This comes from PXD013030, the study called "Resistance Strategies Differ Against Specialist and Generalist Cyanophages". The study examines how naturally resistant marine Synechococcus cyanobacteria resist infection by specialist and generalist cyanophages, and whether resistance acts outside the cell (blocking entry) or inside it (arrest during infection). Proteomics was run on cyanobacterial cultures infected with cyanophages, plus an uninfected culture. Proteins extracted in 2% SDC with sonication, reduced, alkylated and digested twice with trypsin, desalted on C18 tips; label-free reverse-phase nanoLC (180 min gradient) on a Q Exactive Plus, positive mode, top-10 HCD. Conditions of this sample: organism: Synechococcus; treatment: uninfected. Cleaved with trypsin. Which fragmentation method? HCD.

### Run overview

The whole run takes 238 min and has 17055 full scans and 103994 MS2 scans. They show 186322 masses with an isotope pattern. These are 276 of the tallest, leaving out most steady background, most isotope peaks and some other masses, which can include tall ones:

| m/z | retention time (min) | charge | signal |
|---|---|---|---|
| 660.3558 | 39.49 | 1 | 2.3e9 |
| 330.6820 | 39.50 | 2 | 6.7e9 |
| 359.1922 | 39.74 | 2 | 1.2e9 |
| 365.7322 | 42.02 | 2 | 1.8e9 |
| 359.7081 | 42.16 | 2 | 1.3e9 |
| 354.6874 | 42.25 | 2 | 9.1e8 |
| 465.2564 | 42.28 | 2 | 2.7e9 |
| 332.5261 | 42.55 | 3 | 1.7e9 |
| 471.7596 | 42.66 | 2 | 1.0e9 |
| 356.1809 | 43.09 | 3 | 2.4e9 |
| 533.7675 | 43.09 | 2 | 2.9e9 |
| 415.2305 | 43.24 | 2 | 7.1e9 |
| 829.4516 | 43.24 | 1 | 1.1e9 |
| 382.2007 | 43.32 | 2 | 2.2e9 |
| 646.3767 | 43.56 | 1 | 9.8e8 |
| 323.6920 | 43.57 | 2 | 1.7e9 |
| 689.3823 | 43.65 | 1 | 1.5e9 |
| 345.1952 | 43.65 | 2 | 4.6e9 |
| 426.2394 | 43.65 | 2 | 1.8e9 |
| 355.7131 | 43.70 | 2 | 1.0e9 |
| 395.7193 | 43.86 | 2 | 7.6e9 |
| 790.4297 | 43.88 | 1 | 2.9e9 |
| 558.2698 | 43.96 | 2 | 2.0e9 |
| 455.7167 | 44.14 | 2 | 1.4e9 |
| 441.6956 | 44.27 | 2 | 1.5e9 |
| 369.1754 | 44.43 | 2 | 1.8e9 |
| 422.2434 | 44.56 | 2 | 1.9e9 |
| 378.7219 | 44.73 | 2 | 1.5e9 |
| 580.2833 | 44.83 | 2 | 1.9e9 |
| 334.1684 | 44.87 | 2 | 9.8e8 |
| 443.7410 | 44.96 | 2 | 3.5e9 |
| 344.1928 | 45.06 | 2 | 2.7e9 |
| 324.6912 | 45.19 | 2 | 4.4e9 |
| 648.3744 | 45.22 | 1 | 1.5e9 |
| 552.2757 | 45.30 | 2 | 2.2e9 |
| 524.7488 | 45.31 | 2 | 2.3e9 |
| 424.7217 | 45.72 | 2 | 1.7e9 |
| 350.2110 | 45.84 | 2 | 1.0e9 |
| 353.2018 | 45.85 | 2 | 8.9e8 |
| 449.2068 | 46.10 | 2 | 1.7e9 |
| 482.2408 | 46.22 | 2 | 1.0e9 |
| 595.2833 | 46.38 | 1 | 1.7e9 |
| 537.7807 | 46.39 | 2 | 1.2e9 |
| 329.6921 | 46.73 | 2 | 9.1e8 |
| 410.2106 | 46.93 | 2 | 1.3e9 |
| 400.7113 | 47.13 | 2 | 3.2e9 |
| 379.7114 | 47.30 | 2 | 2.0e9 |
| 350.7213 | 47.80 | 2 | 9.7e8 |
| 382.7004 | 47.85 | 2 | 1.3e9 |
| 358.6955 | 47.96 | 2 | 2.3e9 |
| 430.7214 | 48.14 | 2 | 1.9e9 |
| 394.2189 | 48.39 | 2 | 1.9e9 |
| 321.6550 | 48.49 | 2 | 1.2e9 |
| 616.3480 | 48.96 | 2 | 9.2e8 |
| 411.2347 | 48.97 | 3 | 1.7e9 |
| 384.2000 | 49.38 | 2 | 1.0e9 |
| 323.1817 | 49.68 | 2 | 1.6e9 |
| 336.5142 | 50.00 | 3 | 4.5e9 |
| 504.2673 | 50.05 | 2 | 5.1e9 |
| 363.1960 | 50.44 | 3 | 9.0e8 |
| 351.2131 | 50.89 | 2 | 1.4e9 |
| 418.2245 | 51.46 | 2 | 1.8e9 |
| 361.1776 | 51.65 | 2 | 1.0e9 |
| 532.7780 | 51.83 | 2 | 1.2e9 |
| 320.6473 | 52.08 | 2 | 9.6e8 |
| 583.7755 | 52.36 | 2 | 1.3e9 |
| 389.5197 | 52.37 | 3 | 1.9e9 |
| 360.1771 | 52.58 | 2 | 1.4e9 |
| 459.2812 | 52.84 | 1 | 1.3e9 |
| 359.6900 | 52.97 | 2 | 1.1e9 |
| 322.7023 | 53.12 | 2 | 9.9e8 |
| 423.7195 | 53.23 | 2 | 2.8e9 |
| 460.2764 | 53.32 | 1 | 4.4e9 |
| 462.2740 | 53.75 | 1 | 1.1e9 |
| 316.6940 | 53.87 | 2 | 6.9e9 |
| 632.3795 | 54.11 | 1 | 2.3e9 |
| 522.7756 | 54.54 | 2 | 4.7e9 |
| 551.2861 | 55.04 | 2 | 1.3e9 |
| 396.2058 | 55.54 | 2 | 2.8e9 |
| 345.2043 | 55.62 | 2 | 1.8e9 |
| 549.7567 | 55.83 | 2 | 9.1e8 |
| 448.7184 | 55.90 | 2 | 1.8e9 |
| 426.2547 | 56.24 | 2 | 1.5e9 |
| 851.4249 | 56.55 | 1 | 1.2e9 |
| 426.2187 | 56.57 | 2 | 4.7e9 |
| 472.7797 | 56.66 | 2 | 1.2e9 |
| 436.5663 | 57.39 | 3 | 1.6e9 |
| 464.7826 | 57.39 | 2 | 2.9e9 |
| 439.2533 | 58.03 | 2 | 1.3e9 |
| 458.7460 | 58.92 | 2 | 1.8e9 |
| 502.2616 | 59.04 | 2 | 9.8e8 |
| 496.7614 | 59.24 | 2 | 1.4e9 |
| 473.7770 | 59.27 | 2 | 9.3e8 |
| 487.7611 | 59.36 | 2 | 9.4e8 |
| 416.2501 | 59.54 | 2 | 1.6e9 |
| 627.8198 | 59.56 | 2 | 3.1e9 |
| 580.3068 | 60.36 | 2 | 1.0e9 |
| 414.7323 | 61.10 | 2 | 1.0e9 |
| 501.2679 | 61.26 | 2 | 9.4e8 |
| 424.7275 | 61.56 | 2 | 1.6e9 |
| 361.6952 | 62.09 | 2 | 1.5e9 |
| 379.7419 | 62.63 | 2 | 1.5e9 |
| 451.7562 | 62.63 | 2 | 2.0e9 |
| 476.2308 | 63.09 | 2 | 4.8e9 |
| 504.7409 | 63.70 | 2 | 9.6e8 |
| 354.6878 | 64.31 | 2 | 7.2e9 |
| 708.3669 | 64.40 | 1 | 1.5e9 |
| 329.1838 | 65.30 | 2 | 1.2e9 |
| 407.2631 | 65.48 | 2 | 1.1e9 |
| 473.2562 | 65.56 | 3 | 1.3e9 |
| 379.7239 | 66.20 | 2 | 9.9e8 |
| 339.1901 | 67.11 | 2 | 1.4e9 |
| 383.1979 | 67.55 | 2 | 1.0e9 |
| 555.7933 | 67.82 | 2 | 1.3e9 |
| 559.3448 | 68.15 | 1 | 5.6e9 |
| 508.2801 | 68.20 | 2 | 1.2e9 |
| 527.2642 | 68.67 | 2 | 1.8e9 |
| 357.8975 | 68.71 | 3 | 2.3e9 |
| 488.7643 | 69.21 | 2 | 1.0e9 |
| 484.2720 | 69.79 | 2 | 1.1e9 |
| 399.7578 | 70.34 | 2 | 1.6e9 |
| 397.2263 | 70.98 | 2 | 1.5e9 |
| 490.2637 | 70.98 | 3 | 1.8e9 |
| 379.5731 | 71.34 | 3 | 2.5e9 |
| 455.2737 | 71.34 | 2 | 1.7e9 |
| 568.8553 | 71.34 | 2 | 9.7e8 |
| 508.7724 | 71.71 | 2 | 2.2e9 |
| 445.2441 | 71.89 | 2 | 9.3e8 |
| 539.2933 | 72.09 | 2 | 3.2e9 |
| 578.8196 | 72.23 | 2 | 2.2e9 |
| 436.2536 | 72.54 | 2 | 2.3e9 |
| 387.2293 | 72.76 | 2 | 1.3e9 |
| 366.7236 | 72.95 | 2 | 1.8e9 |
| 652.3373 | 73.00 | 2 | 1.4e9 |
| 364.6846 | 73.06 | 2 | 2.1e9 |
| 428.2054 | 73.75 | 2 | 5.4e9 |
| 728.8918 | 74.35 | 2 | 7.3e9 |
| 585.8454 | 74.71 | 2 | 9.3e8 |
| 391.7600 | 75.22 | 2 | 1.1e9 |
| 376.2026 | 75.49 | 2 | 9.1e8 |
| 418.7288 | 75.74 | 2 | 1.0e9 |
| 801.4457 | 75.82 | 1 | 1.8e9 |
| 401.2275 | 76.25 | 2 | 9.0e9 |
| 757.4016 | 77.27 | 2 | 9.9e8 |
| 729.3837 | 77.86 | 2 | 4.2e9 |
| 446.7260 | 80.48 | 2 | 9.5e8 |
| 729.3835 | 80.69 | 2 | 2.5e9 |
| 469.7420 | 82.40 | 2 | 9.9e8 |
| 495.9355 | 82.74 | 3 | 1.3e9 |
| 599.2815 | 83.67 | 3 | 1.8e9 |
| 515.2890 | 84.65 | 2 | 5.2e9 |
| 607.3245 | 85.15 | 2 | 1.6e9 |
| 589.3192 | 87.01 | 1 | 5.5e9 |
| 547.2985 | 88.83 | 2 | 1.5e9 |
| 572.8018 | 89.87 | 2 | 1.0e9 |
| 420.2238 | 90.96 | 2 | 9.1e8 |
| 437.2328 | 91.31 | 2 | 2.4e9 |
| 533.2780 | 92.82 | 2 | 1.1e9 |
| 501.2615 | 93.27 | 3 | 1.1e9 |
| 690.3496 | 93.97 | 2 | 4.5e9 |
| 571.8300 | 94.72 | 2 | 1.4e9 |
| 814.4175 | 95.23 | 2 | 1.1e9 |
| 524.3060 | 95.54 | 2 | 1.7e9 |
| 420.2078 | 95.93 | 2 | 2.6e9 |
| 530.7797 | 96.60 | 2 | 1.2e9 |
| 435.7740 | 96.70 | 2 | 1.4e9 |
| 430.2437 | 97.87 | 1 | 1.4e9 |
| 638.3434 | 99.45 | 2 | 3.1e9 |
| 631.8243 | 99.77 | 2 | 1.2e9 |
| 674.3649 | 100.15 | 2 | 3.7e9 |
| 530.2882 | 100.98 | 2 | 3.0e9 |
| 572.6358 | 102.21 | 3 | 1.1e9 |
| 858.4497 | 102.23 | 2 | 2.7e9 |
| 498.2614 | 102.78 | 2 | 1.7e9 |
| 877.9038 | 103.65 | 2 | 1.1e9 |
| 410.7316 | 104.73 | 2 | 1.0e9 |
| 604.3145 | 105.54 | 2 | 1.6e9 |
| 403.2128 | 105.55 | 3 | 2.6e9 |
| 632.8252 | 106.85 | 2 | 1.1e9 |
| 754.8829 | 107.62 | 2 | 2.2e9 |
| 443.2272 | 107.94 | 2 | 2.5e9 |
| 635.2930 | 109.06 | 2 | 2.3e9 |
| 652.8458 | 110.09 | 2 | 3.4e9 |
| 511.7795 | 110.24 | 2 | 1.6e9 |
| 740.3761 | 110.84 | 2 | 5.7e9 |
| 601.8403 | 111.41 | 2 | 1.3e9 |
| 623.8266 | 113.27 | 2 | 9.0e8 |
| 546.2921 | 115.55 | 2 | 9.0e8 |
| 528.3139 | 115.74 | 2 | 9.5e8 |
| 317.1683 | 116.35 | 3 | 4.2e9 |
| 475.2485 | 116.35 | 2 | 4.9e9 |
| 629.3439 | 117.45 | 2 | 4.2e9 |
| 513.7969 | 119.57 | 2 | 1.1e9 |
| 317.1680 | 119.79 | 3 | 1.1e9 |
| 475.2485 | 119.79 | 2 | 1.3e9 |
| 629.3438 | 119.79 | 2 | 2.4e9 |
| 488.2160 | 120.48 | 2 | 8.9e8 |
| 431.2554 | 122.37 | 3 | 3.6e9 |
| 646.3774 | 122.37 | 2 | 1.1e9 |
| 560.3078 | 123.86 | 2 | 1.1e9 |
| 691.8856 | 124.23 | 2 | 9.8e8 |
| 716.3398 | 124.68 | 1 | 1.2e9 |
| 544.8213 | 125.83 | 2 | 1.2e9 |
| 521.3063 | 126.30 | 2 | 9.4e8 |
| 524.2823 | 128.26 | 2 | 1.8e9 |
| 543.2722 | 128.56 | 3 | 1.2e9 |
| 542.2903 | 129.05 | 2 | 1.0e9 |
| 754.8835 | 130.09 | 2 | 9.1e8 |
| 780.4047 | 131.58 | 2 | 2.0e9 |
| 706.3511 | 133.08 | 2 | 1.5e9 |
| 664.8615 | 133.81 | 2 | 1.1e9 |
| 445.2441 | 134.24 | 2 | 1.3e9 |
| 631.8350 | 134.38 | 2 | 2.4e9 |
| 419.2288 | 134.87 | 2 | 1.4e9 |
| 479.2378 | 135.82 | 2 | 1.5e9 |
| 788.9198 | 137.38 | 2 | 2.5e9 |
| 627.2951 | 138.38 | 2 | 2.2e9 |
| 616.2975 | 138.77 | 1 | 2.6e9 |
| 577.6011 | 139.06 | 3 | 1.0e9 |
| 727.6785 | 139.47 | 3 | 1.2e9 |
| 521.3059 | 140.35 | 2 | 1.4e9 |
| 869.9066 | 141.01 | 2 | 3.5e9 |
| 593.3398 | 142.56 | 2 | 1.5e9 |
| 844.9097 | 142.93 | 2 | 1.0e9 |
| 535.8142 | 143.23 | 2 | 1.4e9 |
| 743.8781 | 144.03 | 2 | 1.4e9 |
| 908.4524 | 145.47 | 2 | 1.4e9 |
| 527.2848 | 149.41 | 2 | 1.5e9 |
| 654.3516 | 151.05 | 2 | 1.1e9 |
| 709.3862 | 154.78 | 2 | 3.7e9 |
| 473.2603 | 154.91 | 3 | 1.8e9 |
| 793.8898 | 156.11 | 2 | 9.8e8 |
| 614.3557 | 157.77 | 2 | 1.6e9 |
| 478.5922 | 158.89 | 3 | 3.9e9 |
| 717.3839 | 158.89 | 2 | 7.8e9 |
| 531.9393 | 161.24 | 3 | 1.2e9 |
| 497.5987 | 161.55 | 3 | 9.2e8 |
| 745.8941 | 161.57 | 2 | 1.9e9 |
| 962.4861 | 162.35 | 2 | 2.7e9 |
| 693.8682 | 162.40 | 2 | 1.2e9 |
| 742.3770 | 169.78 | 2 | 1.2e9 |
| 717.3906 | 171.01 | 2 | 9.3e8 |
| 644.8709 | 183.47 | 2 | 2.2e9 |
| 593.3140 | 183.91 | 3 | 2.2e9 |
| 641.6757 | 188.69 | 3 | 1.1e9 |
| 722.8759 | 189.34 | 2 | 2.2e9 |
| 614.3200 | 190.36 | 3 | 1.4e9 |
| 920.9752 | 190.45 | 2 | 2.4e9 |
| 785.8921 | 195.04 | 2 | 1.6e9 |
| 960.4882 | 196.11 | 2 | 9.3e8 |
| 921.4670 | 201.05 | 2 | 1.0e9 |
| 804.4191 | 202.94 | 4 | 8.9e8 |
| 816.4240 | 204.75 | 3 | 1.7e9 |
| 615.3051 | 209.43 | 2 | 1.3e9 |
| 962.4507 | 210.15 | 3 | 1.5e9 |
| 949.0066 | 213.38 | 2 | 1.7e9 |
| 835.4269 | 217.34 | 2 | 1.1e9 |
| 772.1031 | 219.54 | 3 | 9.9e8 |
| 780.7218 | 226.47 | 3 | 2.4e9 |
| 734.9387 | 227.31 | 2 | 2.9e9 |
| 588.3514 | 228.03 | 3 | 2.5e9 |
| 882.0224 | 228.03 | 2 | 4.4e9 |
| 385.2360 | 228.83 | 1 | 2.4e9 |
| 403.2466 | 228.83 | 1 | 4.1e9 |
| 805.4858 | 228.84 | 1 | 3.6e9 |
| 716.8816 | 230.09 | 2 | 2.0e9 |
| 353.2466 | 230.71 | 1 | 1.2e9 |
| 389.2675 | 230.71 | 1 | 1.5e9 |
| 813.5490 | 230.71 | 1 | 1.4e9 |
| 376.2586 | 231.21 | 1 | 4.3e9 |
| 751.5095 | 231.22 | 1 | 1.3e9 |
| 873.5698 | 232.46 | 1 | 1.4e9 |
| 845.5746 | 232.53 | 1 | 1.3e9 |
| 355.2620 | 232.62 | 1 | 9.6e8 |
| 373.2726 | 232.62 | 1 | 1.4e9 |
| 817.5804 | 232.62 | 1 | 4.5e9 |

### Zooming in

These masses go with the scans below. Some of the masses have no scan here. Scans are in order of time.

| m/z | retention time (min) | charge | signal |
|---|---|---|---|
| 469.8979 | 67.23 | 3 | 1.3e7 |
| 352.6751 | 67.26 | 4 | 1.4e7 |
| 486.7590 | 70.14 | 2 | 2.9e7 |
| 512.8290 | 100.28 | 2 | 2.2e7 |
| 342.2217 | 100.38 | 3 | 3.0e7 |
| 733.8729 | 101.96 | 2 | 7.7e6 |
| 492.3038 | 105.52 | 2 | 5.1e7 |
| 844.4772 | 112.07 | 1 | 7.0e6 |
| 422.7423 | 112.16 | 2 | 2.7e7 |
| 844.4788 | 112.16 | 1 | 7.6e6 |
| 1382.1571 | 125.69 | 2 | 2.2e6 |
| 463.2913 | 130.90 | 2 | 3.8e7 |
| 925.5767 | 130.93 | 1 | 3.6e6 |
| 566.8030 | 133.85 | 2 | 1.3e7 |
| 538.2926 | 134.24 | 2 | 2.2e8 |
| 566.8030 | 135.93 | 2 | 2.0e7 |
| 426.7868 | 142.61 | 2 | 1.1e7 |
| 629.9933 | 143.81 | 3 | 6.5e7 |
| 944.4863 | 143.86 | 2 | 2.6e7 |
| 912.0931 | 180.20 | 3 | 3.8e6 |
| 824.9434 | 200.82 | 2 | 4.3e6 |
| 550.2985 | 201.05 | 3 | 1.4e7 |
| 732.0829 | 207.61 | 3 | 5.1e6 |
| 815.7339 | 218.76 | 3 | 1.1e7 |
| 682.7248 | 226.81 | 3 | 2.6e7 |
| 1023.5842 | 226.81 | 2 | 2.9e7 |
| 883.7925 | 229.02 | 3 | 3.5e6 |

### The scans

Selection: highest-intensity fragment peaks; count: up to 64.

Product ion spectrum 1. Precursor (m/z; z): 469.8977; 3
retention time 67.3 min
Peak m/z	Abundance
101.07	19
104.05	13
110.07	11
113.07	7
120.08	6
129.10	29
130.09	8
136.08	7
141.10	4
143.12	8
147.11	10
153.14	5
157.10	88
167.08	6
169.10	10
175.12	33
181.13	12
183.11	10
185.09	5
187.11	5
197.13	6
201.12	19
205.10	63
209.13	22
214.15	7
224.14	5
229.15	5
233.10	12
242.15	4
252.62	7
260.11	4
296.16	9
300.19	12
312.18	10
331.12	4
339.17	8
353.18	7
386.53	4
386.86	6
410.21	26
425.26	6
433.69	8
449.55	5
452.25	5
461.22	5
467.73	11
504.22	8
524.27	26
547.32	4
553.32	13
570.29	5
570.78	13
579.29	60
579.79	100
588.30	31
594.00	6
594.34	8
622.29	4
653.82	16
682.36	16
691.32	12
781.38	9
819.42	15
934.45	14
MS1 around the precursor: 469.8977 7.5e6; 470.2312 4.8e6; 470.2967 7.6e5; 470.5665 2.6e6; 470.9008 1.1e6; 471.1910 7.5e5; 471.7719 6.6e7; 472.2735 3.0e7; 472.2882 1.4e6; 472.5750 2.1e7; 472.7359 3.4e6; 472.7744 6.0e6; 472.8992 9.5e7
Fragment assignments: 175.12 y1+, 312.18 y2+, 425.26 y3+, 553.32 y4+, 682.36 y5+, 819.42 y6+, 410.21 y6++, 934.45 y7+, 467.73 y7++, 524.27 y8++, 588.30 y9++, 653.82 y10++, 233.10 b2+, 579.29 y9-H2O++, 579.79 y9-NH3++, 205.10 a2+, 214.15 internal QL-CO, 242.15 internal QL, 260.11 internal MQ, 101.07 Imm-Q, 104.05 Imm-M, 110.07 Imm-H
Proposed peptides:
1. TMQLDHEQLHR: 0.99

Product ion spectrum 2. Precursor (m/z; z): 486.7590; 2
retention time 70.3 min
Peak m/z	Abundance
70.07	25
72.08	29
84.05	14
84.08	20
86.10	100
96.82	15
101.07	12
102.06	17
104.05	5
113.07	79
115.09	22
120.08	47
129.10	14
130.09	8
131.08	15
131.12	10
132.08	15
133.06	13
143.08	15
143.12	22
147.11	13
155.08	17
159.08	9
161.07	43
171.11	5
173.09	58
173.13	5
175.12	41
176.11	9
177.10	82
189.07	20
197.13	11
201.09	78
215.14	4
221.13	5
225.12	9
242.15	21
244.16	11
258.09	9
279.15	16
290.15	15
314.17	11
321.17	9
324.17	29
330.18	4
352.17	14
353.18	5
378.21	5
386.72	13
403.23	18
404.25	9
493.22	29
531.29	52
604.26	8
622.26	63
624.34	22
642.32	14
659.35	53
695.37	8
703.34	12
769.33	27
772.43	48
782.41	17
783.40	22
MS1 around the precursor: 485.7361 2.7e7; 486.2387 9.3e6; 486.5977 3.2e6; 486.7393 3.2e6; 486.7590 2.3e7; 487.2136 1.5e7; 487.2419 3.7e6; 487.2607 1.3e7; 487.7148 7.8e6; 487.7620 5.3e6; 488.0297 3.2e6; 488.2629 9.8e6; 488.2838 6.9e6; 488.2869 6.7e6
Fragment assignments: 175.12 y1+, 290.15 y2+, 403.23 y3+, 531.29 y4+, 659.35 y5+, 330.18 y5++, 772.43 y6+, 386.72 y6++, 201.09 b2+, 314.17 b3+, 642.32 y5-NH3+, 321.17 y5-H2O++, 378.21 y6-NH3++, 173.09 a2+, 84.05 Imm-E-H2O, 86.10 Imm-L/I, 101.07 Imm-Q, 102.06 Imm-E
Proposed peptides:
1. AELQQLDR: 0.99

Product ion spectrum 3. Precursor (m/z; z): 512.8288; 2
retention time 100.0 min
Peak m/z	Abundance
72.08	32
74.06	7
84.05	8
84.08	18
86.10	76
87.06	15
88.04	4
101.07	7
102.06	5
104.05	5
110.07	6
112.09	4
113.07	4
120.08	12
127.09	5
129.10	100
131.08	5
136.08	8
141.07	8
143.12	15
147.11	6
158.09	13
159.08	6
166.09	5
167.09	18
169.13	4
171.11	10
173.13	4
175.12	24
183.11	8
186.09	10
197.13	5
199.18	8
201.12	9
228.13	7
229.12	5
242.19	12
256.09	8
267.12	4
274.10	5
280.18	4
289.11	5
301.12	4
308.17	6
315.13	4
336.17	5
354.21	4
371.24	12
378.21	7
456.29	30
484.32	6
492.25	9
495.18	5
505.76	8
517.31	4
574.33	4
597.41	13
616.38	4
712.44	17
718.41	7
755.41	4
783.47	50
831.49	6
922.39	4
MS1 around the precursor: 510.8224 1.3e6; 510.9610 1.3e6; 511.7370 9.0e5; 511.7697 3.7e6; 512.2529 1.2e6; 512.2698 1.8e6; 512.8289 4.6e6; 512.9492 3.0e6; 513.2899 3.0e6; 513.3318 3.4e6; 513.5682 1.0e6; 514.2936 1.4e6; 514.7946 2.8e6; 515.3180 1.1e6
Fragment assignments: 175.12 y1+, 371.24 y3+, 484.32 y4+, 597.41 y5+, 712.44 y6+, 783.47 y7+, 456.29 y8++, 242.19 b2+, 158.09 y1-NH3+, 354.21 y3-NH3+, 72.08 Imm-V, 84.08 Imm-K-NH3, 86.10 Imm-L/I, 88.04 Imm-D, 112.09 Imm-R-NH3
Proposed peptides:
1. IKADLIPVR: 0.99

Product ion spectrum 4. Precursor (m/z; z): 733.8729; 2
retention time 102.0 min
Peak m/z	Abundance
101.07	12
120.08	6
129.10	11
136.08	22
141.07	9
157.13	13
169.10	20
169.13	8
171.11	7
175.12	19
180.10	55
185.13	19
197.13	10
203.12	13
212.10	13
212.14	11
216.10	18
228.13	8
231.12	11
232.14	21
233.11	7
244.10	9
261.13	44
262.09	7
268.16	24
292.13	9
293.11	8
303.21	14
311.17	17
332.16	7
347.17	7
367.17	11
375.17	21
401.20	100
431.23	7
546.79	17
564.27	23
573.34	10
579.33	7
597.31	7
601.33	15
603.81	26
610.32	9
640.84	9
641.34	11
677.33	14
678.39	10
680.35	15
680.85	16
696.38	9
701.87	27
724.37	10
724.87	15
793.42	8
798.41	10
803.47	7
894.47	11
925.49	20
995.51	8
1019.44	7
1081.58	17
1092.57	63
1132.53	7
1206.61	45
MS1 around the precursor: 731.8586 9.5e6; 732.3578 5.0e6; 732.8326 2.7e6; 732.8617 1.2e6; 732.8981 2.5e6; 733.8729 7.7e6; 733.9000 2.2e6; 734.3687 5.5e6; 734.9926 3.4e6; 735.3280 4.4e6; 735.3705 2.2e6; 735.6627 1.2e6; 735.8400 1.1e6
Fragment assignments: 175.12 y1+, 303.21 y2+, 579.33 y4+, 678.39 y5+, 793.42 y6+, 894.47 y7+, 995.51 y8+, 1092.57 y9+, 546.79 y9++, 1206.61 y10+, 603.81 y10++, 677.33 y11++, 261.13 b2+, 375.17 b3+, 197.13 b2-CH4SO+, 311.17 b3-CH4SO+, 610.32 b6-CH4SO+, 701.87 prec-CH4SO++, 724.87 prec-H2O++, 120.08 Imm-F
Proposed peptides:
1. LM[+15.9949]NPTTDVFEKR: 0.90

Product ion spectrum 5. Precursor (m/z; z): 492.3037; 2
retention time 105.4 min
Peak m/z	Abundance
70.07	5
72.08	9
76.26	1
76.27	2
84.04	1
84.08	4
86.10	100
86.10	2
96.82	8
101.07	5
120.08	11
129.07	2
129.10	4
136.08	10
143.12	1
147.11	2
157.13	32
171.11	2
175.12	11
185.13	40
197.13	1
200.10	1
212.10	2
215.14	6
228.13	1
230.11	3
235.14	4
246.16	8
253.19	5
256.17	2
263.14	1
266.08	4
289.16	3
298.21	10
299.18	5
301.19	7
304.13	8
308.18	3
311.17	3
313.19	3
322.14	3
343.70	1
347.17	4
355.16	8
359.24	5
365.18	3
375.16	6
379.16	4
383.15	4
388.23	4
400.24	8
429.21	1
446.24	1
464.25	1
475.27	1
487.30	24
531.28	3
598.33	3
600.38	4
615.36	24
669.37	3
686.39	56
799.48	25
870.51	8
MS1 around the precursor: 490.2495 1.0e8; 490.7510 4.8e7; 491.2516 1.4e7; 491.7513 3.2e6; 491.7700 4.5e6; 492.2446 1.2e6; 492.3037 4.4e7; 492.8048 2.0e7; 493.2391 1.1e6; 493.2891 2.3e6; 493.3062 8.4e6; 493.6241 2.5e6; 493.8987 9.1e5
Fragment assignments: 175.12 y1+, 246.16 y2+, 359.24 y3+, 487.30 y4+, 615.36 y5+, 308.18 y5++, 686.39 y6+, 343.70 y6++, 799.48 y7+, 400.24 y7++, 870.51 y8+, 185.13 b2+, 298.21 b3+, 598.33 y5-NH3+, 669.37 y6-NH3+, 157.13 a2+, 200.10 internal AQ, 256.17 internal AIA, 313.19 internal IAQ, 84.04 Imm-Q-NH3, 86.10 Imm-L/I, 101.07 Imm-Q
Proposed peptides:
1. LAIAQQLAR: 0.99

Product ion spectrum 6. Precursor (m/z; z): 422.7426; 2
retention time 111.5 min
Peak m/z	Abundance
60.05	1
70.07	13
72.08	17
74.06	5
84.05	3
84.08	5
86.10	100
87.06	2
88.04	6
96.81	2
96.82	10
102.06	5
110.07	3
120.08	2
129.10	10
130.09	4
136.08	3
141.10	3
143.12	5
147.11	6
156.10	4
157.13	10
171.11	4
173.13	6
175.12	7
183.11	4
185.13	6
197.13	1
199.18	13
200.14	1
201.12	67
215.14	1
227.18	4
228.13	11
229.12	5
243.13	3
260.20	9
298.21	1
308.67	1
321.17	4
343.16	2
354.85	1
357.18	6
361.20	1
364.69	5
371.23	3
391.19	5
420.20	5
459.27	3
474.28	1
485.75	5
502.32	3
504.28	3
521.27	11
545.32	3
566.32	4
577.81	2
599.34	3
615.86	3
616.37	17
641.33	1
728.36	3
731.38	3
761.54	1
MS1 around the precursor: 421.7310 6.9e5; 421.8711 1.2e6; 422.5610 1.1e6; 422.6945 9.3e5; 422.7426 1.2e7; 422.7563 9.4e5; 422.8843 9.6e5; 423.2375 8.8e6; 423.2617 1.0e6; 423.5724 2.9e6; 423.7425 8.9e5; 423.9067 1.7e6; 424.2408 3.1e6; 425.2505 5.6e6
Fragment assignments: 147.11 y1+, 260.20 y2+, 502.32 y4+, 616.37 y5+, 229.12 b2+, 343.16 b3+, 129.10 y1-H2O+, 130.09 y1-NH3+, 371.23 y3-H2O+, 599.34 y5-NH3+, 88.04 a1+, 201.12 a2+, 200.14 internal IN-CO, 215.14 internal LE-CO, 228.13 internal IN, 243.13 internal LE, 357.18 internal NLE, 84.05 Imm-E-H2O, 84.08 Imm-K-NH3, 86.10 Imm-L/I, 87.06 Imm-N, 102.06 Imm-E
Proposed peptides:
1. DINLEIK: 0.90
Probably mixed in: LLALESHLSER (3+, m/z 423.24): 175.12 y1+, 227.18 b2+, 298.21 b3+, 391.19 y3+, 504.28 y4+, 641.33 y5+, 728.36 y6+

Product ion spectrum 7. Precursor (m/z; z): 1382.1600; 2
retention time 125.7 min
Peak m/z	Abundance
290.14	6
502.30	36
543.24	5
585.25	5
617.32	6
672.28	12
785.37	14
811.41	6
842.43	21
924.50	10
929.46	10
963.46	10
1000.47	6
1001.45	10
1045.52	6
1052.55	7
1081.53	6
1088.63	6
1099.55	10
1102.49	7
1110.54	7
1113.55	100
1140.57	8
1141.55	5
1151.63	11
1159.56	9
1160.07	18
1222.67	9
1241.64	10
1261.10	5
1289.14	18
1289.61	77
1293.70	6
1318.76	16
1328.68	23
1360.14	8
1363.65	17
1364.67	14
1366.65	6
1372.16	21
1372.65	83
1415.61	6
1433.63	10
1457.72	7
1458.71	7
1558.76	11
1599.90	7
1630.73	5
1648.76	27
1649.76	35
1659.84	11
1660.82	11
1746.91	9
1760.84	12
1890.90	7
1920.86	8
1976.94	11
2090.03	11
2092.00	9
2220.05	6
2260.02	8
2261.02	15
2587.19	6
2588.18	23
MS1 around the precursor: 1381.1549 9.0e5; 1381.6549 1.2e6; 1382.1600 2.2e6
Fragment assignments: 290.14 y2+, 502.30 y4+, 617.32 y5+, 842.43 y7+, 929.46 y8+, 1113.55 y10+, 1241.64 y11+, 1328.68 y12+, 1457.72 y13+, 1558.76 y14+, 1659.84 y15+, 1760.84 y16+, 1976.94 y18+, 2090.03 y19+, 1045.52 y19++, 1159.56 y21++, 543.24 b6+, 672.28 b7+, 785.37 b8+, 1001.45 b10+, 1102.49 b11+, 1433.63 b14+, 1648.76 b16+, 2260.02 b22+, 2587.19 b25+, 1415.61 b14-H2O+, 1630.73 b16-H2O+, 1000.47 b20-NH3++, 1372.16 prec-H2O++, 1372.65 prec-NH3++, 585.25 internal PGSDVE, 1160.07 y21++ 13C, 1458.71 y13+ 13C, 1649.76 b16+ 13C, 2261.02 b22+ 13C, 2588.18 b25+ 13C
Proposed peptides:
1. SPGSDVELSETTTESKPSSPQDLVDR picked at isotope +2: 0.99

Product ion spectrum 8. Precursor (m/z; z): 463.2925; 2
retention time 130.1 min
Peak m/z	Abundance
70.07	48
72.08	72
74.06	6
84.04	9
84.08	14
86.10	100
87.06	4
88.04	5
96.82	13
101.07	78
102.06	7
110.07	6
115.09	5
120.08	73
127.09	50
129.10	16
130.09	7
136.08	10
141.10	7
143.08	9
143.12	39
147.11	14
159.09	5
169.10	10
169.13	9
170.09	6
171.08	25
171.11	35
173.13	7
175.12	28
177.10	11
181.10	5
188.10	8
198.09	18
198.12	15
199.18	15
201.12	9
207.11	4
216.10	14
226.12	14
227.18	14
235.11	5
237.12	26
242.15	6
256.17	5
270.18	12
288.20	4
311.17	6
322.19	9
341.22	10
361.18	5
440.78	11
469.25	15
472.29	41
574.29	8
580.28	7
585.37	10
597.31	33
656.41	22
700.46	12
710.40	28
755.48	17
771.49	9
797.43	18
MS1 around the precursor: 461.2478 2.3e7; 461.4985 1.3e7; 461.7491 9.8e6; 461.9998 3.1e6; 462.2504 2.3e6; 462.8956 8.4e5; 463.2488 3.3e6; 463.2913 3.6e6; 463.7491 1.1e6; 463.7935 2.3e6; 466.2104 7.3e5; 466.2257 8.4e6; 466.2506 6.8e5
Fragment assignments: 175.12 y1+, 288.20 y2+, 472.29 y4+, 585.37 y5+, 656.41 y6+, 755.48 y7+, 171.11 b2+, 270.18 b3+, 341.22 b4+, 143.12 a2+, 70.07 Imm-P, 72.08 Imm-V, 86.10 Imm-L/I
Proposed peptides:
1. AVVAIPSIR: 0.90

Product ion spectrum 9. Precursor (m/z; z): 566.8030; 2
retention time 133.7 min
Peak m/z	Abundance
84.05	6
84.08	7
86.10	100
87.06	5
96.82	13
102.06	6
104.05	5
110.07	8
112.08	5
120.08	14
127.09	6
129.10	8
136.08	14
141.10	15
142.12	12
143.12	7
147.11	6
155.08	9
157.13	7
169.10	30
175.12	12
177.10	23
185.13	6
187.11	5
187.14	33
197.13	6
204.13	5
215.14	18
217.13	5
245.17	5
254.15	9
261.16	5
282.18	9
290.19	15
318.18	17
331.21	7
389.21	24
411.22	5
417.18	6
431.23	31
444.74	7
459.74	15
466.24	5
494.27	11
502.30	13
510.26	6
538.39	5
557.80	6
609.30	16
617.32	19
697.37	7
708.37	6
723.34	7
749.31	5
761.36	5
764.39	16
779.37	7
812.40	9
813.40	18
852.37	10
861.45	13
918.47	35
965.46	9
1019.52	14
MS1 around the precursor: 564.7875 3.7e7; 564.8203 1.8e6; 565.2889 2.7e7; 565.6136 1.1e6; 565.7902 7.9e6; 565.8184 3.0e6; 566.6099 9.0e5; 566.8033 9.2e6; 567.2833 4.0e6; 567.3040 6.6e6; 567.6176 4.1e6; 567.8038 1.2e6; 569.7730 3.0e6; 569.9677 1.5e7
Fragment assignments: none made
Proposed peptides: not identified

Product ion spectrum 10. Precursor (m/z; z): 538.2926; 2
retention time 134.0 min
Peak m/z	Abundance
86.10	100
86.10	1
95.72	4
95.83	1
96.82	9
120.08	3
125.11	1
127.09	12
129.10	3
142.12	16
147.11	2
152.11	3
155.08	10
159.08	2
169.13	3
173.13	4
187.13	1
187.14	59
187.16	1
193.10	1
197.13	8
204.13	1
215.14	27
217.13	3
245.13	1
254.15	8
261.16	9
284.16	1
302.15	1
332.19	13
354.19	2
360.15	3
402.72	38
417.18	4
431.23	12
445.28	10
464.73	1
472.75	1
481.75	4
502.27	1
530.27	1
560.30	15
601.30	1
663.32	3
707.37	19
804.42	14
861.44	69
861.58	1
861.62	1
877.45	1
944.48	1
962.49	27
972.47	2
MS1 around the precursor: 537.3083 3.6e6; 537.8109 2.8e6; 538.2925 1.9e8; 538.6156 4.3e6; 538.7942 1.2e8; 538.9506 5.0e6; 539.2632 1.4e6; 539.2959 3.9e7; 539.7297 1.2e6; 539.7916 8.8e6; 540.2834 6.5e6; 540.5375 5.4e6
Fragment assignments: 147.11 y1+, 204.13 y2+, 261.16 y3+, 332.19 y4+, 445.28 y5+, 560.30 y6+, 707.37 y7+, 354.19 y7++, 804.42 y8+, 402.72 y8++, 861.44 y9+, 431.23 y9++, 962.49 y10+, 481.75 y10++, 215.14 b2+, 129.10 y1-H2O+, 944.48 y10-H2O+, 472.75 y10-H2O++, 197.13 b2-H2O+, 254.15 b3-H2O+, 187.14 a2+, 127.09 internal GP-CO, 155.08 internal GP, 159.08 internal TG, 217.13 internal PF-CO, 245.13 internal PF, 302.15 internal GPF, 360.15 internal PFD, 417.18 internal GPFD, 601.30 internal PFDLAG, 86.10 Imm-L/I, 120.08 Imm-F
Proposed peptides:
1. ITGPFDLAGGK: 0.99

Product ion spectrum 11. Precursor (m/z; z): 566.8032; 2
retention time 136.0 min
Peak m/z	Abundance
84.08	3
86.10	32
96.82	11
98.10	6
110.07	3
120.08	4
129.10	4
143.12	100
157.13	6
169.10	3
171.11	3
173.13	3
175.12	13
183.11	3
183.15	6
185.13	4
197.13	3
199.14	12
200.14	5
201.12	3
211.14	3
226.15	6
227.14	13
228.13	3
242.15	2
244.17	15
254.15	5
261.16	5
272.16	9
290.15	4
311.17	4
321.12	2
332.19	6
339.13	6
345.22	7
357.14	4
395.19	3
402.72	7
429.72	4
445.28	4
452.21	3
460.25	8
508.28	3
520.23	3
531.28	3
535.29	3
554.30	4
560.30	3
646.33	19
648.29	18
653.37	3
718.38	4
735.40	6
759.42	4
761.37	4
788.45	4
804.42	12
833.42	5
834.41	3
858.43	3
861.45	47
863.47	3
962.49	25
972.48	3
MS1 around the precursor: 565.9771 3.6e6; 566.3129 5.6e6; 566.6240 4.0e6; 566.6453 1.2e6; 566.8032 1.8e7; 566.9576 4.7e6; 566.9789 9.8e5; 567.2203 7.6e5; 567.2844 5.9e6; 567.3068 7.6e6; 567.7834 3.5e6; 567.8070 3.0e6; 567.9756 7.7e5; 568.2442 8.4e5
Against scan 10, this peptide measures about 57.02 Da heavier. The peaks in common include scan 10's y3+, y4+, y5+, y6+, y8+, y8++, y9+ and y10+. Moved by the same mass: that scan's b2+ to 272.16.
Fragment assignments: 261.16 y3+, 332.19 y4+, 445.28 y5+, 560.30 y6+, 804.42 y8+, 402.72 y8++, 861.45 y9+, 962.49 y10+, 171.11 b1+, 272.16 b2+, 129.10 y1-H2O+, 254.15 b2-H2O+, 311.17 b3-H2O+, 143.12 a1+, 244.17 a2+, 157.13 internal LA-CO, 185.13 internal LA, 242.15 internal LAG, 84.08 Imm-K-NH3, 86.10 Imm-L/I, 120.08 Imm-F
Proposed peptides:
1. [+57.0215]-ITGPFDLAGGK: 0.85
2. anything else: 0.15

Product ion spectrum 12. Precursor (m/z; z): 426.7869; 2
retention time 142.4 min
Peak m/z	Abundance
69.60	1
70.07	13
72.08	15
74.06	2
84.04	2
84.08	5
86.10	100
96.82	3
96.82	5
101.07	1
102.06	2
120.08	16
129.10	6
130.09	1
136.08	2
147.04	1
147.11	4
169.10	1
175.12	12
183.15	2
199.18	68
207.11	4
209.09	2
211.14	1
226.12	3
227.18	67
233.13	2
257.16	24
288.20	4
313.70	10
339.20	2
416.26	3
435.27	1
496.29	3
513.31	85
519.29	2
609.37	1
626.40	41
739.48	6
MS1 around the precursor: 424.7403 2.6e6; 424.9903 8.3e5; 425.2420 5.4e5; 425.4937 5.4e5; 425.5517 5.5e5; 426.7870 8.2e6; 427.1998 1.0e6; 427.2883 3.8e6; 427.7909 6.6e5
Fragment assignments: 175.12 y1+, 288.20 y2+, 416.26 y3+, 513.31 y4+, 257.16 y4++, 626.40 y5+, 313.70 y5++, 739.48 y6+, 227.18 b2+, 496.29 y4-NH3+, 609.37 y5-NH3+, 199.18 a2+, 183.15 internal LP-CO, 211.14 internal LP, 226.12 internal PQ, 339.20 internal LPQ, 70.07 Imm-P, 84.04 Imm-Q-NH3, 86.10 Imm-L/I, 101.07 Imm-Q
Proposed peptides:
1. LLLPQIR: 0.99

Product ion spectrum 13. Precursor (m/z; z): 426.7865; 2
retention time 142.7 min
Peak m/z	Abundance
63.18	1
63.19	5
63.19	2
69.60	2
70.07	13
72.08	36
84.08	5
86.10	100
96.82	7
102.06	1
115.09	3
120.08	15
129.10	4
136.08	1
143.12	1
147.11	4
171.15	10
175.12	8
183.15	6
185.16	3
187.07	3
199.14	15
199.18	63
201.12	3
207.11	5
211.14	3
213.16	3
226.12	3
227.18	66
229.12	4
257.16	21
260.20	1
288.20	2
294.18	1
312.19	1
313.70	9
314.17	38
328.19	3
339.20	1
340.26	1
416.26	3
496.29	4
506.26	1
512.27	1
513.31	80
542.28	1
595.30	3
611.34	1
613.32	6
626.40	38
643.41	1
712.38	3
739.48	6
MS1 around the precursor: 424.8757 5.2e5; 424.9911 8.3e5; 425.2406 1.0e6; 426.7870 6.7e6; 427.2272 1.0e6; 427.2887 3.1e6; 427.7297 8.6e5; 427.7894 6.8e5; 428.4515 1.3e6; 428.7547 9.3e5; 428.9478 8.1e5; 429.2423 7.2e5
Same precursor as scan 12 and at about the same time. Recurring here: that scan's y1+, y2+, y3+, y4+, y4++, y5+, y5++ and y6+.
Fragment assignments: 175.12 y1+, 288.20 y2+, 416.26 y3+, 513.31 y4+, 257.16 y4++, 626.40 y5+, 313.70 y5++, 739.48 y6+, 227.18 b2+, 340.26 b3+, 496.29 y4-NH3+, 199.18 a2+, 183.15 internal LP-CO, 211.14 internal LP, 226.12 internal PQ, 339.20 internal LPQ, 70.07 Imm-P, 86.10 Imm-L/I
Proposed peptides:
1. LLLPQIR: 0.99

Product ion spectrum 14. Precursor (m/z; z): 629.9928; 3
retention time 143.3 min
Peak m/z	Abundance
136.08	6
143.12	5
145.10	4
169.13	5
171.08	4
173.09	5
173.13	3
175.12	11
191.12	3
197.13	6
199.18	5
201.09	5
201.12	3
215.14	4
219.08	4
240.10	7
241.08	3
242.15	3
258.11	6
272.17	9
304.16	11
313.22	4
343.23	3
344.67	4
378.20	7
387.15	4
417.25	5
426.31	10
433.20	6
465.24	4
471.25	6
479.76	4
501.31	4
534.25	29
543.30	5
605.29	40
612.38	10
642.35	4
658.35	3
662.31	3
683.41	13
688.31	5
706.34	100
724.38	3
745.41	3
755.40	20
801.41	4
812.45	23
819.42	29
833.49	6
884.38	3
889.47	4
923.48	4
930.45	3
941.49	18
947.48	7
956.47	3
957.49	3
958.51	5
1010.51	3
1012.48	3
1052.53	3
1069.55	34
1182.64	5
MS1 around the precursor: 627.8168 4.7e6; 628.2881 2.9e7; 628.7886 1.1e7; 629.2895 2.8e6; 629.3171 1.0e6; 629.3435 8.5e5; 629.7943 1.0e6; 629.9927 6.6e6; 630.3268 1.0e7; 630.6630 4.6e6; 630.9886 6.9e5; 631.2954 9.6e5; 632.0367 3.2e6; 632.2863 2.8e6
Fragment assignments: 175.12 y1+, 304.16 y2+, 433.20 y3+, 534.25 y4+, 605.29 y5+, 706.34 y6+, 819.42 y7+, 947.48 y8+, 313.22 b3+, 426.31 b4+, 612.38 b6+, 683.41 b7+, 812.45 b8+, 941.49 b9+, 471.25 b9++, 1069.55 b10+, 1182.64 b11+, 642.35 b12++, 344.67 y6-H2O++, 801.41 y7-H2O+, 930.45 y8-NH3+, 465.24 y8-H2O++, 923.48 b9-H2O+, 1052.53 b10-NH3+, 145.10 internal TA-CO, 173.09 internal TA, 197.13 internal IT-H2O, 201.09 internal EA, 215.14 internal IT, 240.10 internal EQ-H2O, 242.15 internal QI, 258.11 internal EQ, 387.15 internal EEQ
Proposed peptides:
1. KALLGEAEEQITATEER: 0.99

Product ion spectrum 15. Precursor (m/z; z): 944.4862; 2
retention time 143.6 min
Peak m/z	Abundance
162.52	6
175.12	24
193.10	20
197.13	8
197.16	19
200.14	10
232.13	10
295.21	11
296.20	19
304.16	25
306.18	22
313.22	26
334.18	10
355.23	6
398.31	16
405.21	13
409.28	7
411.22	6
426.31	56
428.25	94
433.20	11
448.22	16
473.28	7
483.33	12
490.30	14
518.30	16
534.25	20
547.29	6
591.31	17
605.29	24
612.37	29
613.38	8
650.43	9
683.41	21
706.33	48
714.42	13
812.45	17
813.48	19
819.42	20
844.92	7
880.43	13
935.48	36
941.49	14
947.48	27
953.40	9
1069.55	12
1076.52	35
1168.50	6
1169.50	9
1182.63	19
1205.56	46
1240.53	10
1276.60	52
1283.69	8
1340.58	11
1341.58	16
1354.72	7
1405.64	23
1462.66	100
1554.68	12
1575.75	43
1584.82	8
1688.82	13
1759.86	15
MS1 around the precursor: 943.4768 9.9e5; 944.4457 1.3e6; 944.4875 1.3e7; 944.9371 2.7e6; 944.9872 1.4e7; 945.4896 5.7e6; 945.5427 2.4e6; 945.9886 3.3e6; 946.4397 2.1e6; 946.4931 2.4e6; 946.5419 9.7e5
Same neutral mass as scan 14, at another charge and at about the same time. Recurring here: scan 14's y1+, y2+, y3+, y4+, y5+, y6+, y7+ and y8+.
Fragment assignments: 175.12 y1+, 304.16 y2+, 433.20 y3+, 534.25 y4+, 605.29 y5+, 706.33 y6+, 819.42 y7+, 947.48 y8+, 1076.52 y9+, 1205.56 y10+, 1276.60 y11+, 1405.64 y12+, 1462.66 y13+, 1575.75 y14+, 1688.82 y15+, 844.92 y15++, 1759.86 y16+, 200.14 b2+, 313.22 b3+, 426.31 b4+, 483.33 b5+, 612.37 b6+, 683.41 b7+, 812.45 b8+, 941.49 b9+, 1069.55 b10+, 1182.63 b11+, 1283.69 b12+, 1354.72 b13+, 1584.82 b15+, 295.21 b3-H2O+, 296.20 b3-NH3+, 409.28 b4-NH3+, 398.31 a4+, 935.48 prec-H2O++, 355.23 internal ALLG
Proposed peptides:
1. KALLGEAEEQITATEER: 0.99

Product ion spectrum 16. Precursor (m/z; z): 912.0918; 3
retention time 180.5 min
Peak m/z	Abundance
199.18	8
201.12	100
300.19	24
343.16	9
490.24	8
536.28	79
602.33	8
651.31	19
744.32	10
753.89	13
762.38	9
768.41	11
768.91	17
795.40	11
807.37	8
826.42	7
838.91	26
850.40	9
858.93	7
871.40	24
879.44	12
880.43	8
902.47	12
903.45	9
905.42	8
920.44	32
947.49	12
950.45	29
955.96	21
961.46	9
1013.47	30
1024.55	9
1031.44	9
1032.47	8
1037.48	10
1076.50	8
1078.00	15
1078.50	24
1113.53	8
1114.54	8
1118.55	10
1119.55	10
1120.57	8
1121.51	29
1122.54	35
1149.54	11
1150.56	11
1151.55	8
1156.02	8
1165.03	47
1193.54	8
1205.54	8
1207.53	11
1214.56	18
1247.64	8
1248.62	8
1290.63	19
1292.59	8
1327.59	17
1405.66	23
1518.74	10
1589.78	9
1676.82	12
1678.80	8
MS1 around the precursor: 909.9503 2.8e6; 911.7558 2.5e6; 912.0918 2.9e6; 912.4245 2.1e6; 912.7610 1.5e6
Fragment assignments: none made
Proposed peptides: unknown

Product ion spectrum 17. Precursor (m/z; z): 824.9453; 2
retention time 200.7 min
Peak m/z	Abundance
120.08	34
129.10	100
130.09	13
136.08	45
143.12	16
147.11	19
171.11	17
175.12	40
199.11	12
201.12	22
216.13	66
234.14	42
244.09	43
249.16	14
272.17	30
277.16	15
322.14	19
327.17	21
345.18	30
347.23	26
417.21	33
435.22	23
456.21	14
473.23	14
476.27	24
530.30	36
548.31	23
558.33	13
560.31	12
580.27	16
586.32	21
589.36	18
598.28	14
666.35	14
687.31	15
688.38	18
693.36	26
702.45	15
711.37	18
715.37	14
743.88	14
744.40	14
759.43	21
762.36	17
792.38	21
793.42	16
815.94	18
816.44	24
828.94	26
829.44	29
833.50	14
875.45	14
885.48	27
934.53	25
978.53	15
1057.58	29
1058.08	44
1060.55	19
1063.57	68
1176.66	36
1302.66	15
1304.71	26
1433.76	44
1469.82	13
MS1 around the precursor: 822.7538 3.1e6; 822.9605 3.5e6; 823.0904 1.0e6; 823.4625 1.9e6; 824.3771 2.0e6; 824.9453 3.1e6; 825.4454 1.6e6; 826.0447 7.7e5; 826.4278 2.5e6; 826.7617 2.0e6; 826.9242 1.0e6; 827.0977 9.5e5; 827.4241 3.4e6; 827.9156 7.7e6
Fragment assignments: 147.11 y1+, 234.14 y2+, 347.23 y3+, 476.27 y4+, 589.36 y5+, 702.45 y6+, 934.53 y8+, 1063.57 y9+, 1176.66 y10+, 1304.71 y11+, 1433.76 y12+, 216.13 b2+, 345.18 b3+, 473.23 b4+, 586.32 b5+, 715.37 b6+, 1060.55 b9+, 1302.66 b11+, 129.10 y1-H2O+, 130.09 y1-NH3+, 199.11 b2-NH3+, 327.17 b3-H2O+, 456.21 b4-NH3+, 558.33 a5+, 815.94 prec-H2O++, 816.44 prec-NH3++
Proposed peptides:
1. SKEQIETMLLELSK: 0.99

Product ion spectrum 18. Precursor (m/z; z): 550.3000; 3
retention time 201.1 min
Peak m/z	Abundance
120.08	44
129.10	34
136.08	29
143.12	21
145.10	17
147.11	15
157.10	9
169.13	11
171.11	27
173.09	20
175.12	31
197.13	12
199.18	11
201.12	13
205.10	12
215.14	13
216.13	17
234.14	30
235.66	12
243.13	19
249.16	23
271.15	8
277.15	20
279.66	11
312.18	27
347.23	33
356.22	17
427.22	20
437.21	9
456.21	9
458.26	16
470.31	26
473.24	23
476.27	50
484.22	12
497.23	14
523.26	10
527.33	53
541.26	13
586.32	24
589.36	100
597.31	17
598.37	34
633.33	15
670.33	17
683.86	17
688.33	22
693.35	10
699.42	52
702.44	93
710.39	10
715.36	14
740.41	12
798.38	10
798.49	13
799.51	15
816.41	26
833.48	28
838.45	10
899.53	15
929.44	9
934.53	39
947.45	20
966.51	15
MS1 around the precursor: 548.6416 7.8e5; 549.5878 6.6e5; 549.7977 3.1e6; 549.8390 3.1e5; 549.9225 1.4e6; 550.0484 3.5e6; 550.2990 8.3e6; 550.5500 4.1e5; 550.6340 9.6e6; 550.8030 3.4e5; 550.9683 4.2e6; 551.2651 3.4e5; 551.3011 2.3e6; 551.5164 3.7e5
The same neutral mass as scan 17, at another charge and at about the same time. Recurring here: that scan's b6+, y1+, y2+, y3+, y4+, y5+, y6+ and y8+.
Fragment assignments: 147.11 y1+, 234.14 y2+, 347.23 y3+, 476.27 y4+, 589.36 y5+, 702.44 y6+, 833.48 y7+, 934.53 y8+, 216.13 b2+, 173.09 b3++, 473.24 b4+, 586.32 b5+, 715.36 b6+, 816.41 b7+, 947.45 b8+, 129.10 y1-H2O+, 458.26 y4-H2O+, 456.21 b4-NH3+, 929.44 b8-H2O+, 201.12 internal LS, 215.14 internal IE-CO, 243.13 internal IE, 356.22 internal LLE
Proposed peptides:
1. SKEQIETMLLELSK: 0.99

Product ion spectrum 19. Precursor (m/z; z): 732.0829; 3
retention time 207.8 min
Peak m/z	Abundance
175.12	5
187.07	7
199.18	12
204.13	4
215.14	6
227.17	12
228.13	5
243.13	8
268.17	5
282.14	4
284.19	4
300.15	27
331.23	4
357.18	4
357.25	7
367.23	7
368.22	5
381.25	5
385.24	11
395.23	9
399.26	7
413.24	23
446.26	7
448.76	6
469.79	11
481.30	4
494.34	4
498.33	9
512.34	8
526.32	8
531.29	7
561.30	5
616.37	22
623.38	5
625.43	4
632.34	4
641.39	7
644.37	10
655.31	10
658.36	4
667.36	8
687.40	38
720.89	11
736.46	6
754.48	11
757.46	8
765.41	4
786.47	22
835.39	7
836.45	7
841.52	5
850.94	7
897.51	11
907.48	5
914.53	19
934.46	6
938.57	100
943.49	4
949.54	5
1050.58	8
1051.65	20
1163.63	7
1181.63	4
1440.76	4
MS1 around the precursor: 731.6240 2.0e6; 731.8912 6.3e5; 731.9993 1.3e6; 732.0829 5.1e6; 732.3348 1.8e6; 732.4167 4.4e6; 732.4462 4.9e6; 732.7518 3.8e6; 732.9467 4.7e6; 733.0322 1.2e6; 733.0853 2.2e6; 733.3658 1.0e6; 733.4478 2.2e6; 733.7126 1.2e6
Fragment assignments: 331.23 y3+, 446.26 y4+, 616.37 y6+, 687.40 y7+, 786.47 y8+, 914.53 y9+, 1440.76 y15+, 720.89 y15++, 227.17 b2+, 399.26 b4+, 512.34 b5+, 625.43 b6+, 754.48 b7+, 1181.63 b12+, 897.51 y9-NH3+, 448.76 y9-H2O++, 381.25 b4-H2O+, 494.34 b5-H2O+, 736.46 b7-H2O+, 1163.63 b12-H2O+, 199.18 a2+, 228.13 internal VAG, 300.15 internal IDA, 357.18 internal AGID, 413.24 internal IDAL
Proposed peptides:
1. ILATLLEPDAGSVQVAGIDALK: 0.99

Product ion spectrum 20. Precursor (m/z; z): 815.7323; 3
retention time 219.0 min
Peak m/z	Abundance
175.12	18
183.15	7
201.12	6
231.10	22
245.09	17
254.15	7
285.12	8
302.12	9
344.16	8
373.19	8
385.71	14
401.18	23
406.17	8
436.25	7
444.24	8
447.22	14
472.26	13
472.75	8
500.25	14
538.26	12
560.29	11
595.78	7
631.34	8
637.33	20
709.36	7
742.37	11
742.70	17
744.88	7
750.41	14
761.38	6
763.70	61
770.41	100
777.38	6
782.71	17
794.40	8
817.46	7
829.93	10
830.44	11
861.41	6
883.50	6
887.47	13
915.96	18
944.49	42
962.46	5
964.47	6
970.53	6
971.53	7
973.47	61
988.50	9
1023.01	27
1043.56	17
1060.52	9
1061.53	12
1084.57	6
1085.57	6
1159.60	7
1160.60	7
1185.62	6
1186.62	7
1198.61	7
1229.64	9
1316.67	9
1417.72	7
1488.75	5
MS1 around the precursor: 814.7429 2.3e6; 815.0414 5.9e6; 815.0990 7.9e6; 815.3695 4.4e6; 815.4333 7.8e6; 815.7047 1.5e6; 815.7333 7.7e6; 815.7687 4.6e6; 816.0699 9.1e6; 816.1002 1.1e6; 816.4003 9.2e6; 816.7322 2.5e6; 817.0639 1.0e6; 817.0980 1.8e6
Fragment assignments: 175.12 y1+, 538.26 y4+, 637.33 y5+, 750.41 y6+, 887.47 y7+, 944.49 y8+, 472.75 y8++, 1043.56 y9+, 1229.64 y10+, 1316.67 y11+, 1417.72 y12+, 709.36 y12++, 1488.75 y13+, 744.88 y13++, 829.93 y15++, 915.96 y17++, 973.47 y18++, 1023.01 y19++, 763.70 y21+++, 782.71 y22+++, 254.15 b3+, 401.18 b4+, 500.25 b5+, 964.47 y18-H2O++, 436.25 b5-CH4SO+, 373.19 a4+, 472.26 a5+, 794.40 prec-CH4SO+++, 245.09 internal PM[+15.9949], 302.12 internal GPM[+15.9949], 344.16 internal PM[+15.9949]V, 830.44 y15++ 13C
Proposed peptides:
1. VGPM[+15.9949]VN[+0.9840]GDGLATSWVGHIVFTDR: 0.98

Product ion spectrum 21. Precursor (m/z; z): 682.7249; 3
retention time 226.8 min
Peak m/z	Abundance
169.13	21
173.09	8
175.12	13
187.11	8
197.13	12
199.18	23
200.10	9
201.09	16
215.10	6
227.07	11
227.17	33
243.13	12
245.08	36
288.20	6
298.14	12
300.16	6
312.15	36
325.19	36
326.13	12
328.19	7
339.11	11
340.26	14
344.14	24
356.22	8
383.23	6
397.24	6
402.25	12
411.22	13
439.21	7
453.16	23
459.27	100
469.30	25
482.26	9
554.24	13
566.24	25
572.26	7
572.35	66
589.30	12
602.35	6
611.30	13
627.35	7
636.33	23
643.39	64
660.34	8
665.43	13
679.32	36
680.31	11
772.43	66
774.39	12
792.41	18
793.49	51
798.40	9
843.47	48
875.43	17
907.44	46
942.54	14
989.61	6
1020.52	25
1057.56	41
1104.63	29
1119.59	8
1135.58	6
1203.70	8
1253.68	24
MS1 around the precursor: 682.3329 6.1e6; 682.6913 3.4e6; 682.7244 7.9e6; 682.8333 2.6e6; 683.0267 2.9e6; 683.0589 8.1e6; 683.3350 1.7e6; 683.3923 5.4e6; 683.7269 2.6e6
Fragment assignments: 175.12 y1+, 288.20 y2+, 402.25 y3+, 459.27 y4+, 572.35 y5+, 643.39 y6+, 772.43 y7+, 843.47 y8+, 942.54 y9+, 1057.56 y10+, 1253.68 y12+, 627.35 y12++, 227.17 b2+, 340.26 b3+, 469.30 b4+, 665.43 b6+, 793.49 b7+, 1104.63 b10+, 1203.70 b11+, 199.18 a2+, 169.13 internal PV-CO, 173.09 internal AE-CO, 187.11 internal VD-CO, 197.13 internal PV, 201.09 internal AE, 215.10 internal VD, 243.13 internal LE, 300.16 internal VAE, 312.15 internal PVD, 325.19 internal PVQ, 356.22 internal LLE, 411.22 internal PVDV, 482.26 internal PVDVA, 611.30 internal PVDVAE, 636.33 internal PVQPVD
Proposed peptides:
1. LLLEPVQPVDVAEAIGNLR: 0.99
Probably mixed in: AQEAVDLALFLTNAANQTR (3+, m/z 682.69): 200.10 b2+, 589.30 y5+, 660.34 y6+, 774.39 y7+, 798.40 b8+, 875.43 y8+, 1135.58 y10+

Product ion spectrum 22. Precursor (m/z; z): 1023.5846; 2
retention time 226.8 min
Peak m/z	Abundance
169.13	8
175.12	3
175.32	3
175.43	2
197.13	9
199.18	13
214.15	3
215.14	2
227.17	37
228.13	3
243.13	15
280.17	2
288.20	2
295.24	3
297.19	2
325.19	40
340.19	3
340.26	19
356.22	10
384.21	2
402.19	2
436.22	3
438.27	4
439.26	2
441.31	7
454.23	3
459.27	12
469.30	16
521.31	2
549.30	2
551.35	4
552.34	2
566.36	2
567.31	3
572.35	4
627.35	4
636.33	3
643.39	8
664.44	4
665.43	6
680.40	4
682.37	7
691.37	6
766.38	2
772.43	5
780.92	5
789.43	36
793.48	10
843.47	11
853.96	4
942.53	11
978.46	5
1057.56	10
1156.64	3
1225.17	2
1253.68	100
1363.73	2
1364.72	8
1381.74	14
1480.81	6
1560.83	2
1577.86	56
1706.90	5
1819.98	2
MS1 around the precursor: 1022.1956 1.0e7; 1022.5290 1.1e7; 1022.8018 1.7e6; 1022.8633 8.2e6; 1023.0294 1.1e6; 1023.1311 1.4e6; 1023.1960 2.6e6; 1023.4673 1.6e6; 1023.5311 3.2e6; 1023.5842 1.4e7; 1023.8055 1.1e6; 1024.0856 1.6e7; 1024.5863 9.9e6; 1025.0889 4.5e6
The same neutral mass as scan 21, at another charge and at about the same time. The peaks in common include that scan's y5+, y6+, y7+, y8+, y9+, y10+, y12+ and y12++.
Fragment assignments: 175.12 y1+, 288.20 y2+, 459.27 y4+, 572.35 y5+, 643.39 y6+, 772.43 y7+, 843.47 y8+, 942.53 y9+, 1057.56 y10+, 1156.64 y11+, 1253.68 y12+, 627.35 y12++, 1381.74 y13+, 691.37 y13++, 1480.81 y14+, 1577.86 y15+, 789.43 y15++, 1706.90 y16+, 853.96 y16++, 1819.98 y17+, 227.17 b2+, 340.26 b3+, 469.30 b4+, 566.36 b5+, 665.43 b6+, 793.48 b7+, 1363.73 y13-H2O+, 1364.72 y13-NH3+, 682.37 y13-H2O++, 1560.83 y15-NH3+, 780.92 y15-NH3++, 199.18 a2+, 441.31 a4+, 169.13 internal PV-CO, 197.13 internal PV, 215.14 internal LE-CO, 228.13 internal VQ, 243.13 internal LE, 325.19 internal PVQ, 356.22 internal LLE, 439.26 internal LEPV, 454.23 internal EPVQ, 521.31 internal PVQPV, 636.33 internal PVQPVD
Proposed peptides:
1. LLLEPVQPVDVAEAIGNLR: 0.99

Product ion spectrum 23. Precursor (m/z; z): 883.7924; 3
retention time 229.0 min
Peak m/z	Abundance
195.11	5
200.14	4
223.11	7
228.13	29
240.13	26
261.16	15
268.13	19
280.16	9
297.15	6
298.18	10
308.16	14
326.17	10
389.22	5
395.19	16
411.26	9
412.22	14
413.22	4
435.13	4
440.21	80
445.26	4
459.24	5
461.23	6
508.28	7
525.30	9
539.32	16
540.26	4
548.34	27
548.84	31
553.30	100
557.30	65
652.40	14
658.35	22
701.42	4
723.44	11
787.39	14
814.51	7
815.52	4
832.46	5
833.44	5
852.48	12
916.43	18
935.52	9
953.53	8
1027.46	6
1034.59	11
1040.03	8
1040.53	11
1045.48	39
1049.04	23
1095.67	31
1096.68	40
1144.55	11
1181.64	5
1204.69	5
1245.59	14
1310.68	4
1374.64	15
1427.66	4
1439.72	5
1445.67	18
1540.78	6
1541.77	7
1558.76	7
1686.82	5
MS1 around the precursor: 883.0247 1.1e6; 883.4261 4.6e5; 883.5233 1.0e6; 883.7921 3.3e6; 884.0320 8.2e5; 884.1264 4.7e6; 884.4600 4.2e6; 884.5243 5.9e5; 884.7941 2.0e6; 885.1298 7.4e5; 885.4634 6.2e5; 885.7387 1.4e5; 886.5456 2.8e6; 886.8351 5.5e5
Fragment assignments: 261.16 y2+, 389.22 y3+, 195.11 y3++, 557.30 y5+, 658.35 y6+, 787.39 y7+, 916.43 y8+, 1045.48 y9+, 1144.55 y10+, 1245.59 y11+, 1374.64 y12+, 1445.67 y13+, 1558.76 y14+, 1686.82 y15+, 1049.04 y19++, 326.17 b3+, 440.21 b4+, 553.30 b5+, 1204.69 b11+, 1027.46 y9-H2O+, 1427.66 y13-H2O+, 1040.03 y19-H2O++, 1040.53 y19-NH3++, 308.16 b3-H2O+, 832.46 b8-H2O+, 833.44 b8-NH3+, 298.18 a3+, 412.22 a4+, 525.30 a5+, 200.14 internal LN-CO, 228.13 internal LN, 297.15 internal PAQ, 411.26 internal LPSL, 539.32 internal PSLLQ, 652.40 internal PSLLQL
Proposed peptides:
1. [-17.0265]-QTLNLPSLLQLAETVEEETPAQNK: 0.99

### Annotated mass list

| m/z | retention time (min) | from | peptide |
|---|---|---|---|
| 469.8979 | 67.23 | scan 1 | TMQLDHEQLHR |
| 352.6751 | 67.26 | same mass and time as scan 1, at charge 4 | TMQLDHEQLHR |
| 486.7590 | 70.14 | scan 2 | AELQQLDR |
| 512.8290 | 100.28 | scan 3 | IKADLIPVR |
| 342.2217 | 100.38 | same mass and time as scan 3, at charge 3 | IKADLIPVR |
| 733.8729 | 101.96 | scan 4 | LM[+15.9949]NPTTDVFEKR |
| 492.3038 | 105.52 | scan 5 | LAIAQQLAR |
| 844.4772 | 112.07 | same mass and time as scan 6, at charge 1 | DINLEIK |
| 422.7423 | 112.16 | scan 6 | DINLEIK |
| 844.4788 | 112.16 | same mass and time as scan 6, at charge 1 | DINLEIK |
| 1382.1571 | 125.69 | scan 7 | SPGSDVELSETTTESKPSSPQDLVDR picked at isotope +2 |
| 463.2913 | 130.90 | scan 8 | AVVAIPSIR |
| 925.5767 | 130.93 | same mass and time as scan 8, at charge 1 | AVVAIPSIR |
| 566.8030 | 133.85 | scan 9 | no label |
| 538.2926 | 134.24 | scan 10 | ITGPFDLAGGK |
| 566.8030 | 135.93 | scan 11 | [+57.0215]-ITGPFDLAGGK |
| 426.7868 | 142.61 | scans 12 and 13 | LLLPQIR |
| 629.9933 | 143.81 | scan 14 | KALLGEAEEQITATEER |
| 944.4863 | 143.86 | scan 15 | KALLGEAEEQITATEER |
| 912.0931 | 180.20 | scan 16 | no label |
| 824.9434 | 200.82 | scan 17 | SKEQIETMLLELSK |
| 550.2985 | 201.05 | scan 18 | SKEQIETMLLELSK |
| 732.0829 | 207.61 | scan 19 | ILATLLEPDAGSVQVAGIDALK |
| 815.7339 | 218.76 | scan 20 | VGPM[+15.9949]VN[+0.9840]GDGLATSWVGHIVFTDR |
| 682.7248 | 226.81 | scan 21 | LLLEPVQPVDVAEAIGNLR |
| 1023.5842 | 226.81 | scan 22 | LLLEPVQPVDVAEAIGNLR |
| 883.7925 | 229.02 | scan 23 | [-17.0265]-QTLNLPSLLQLAETVEEETPAQNK |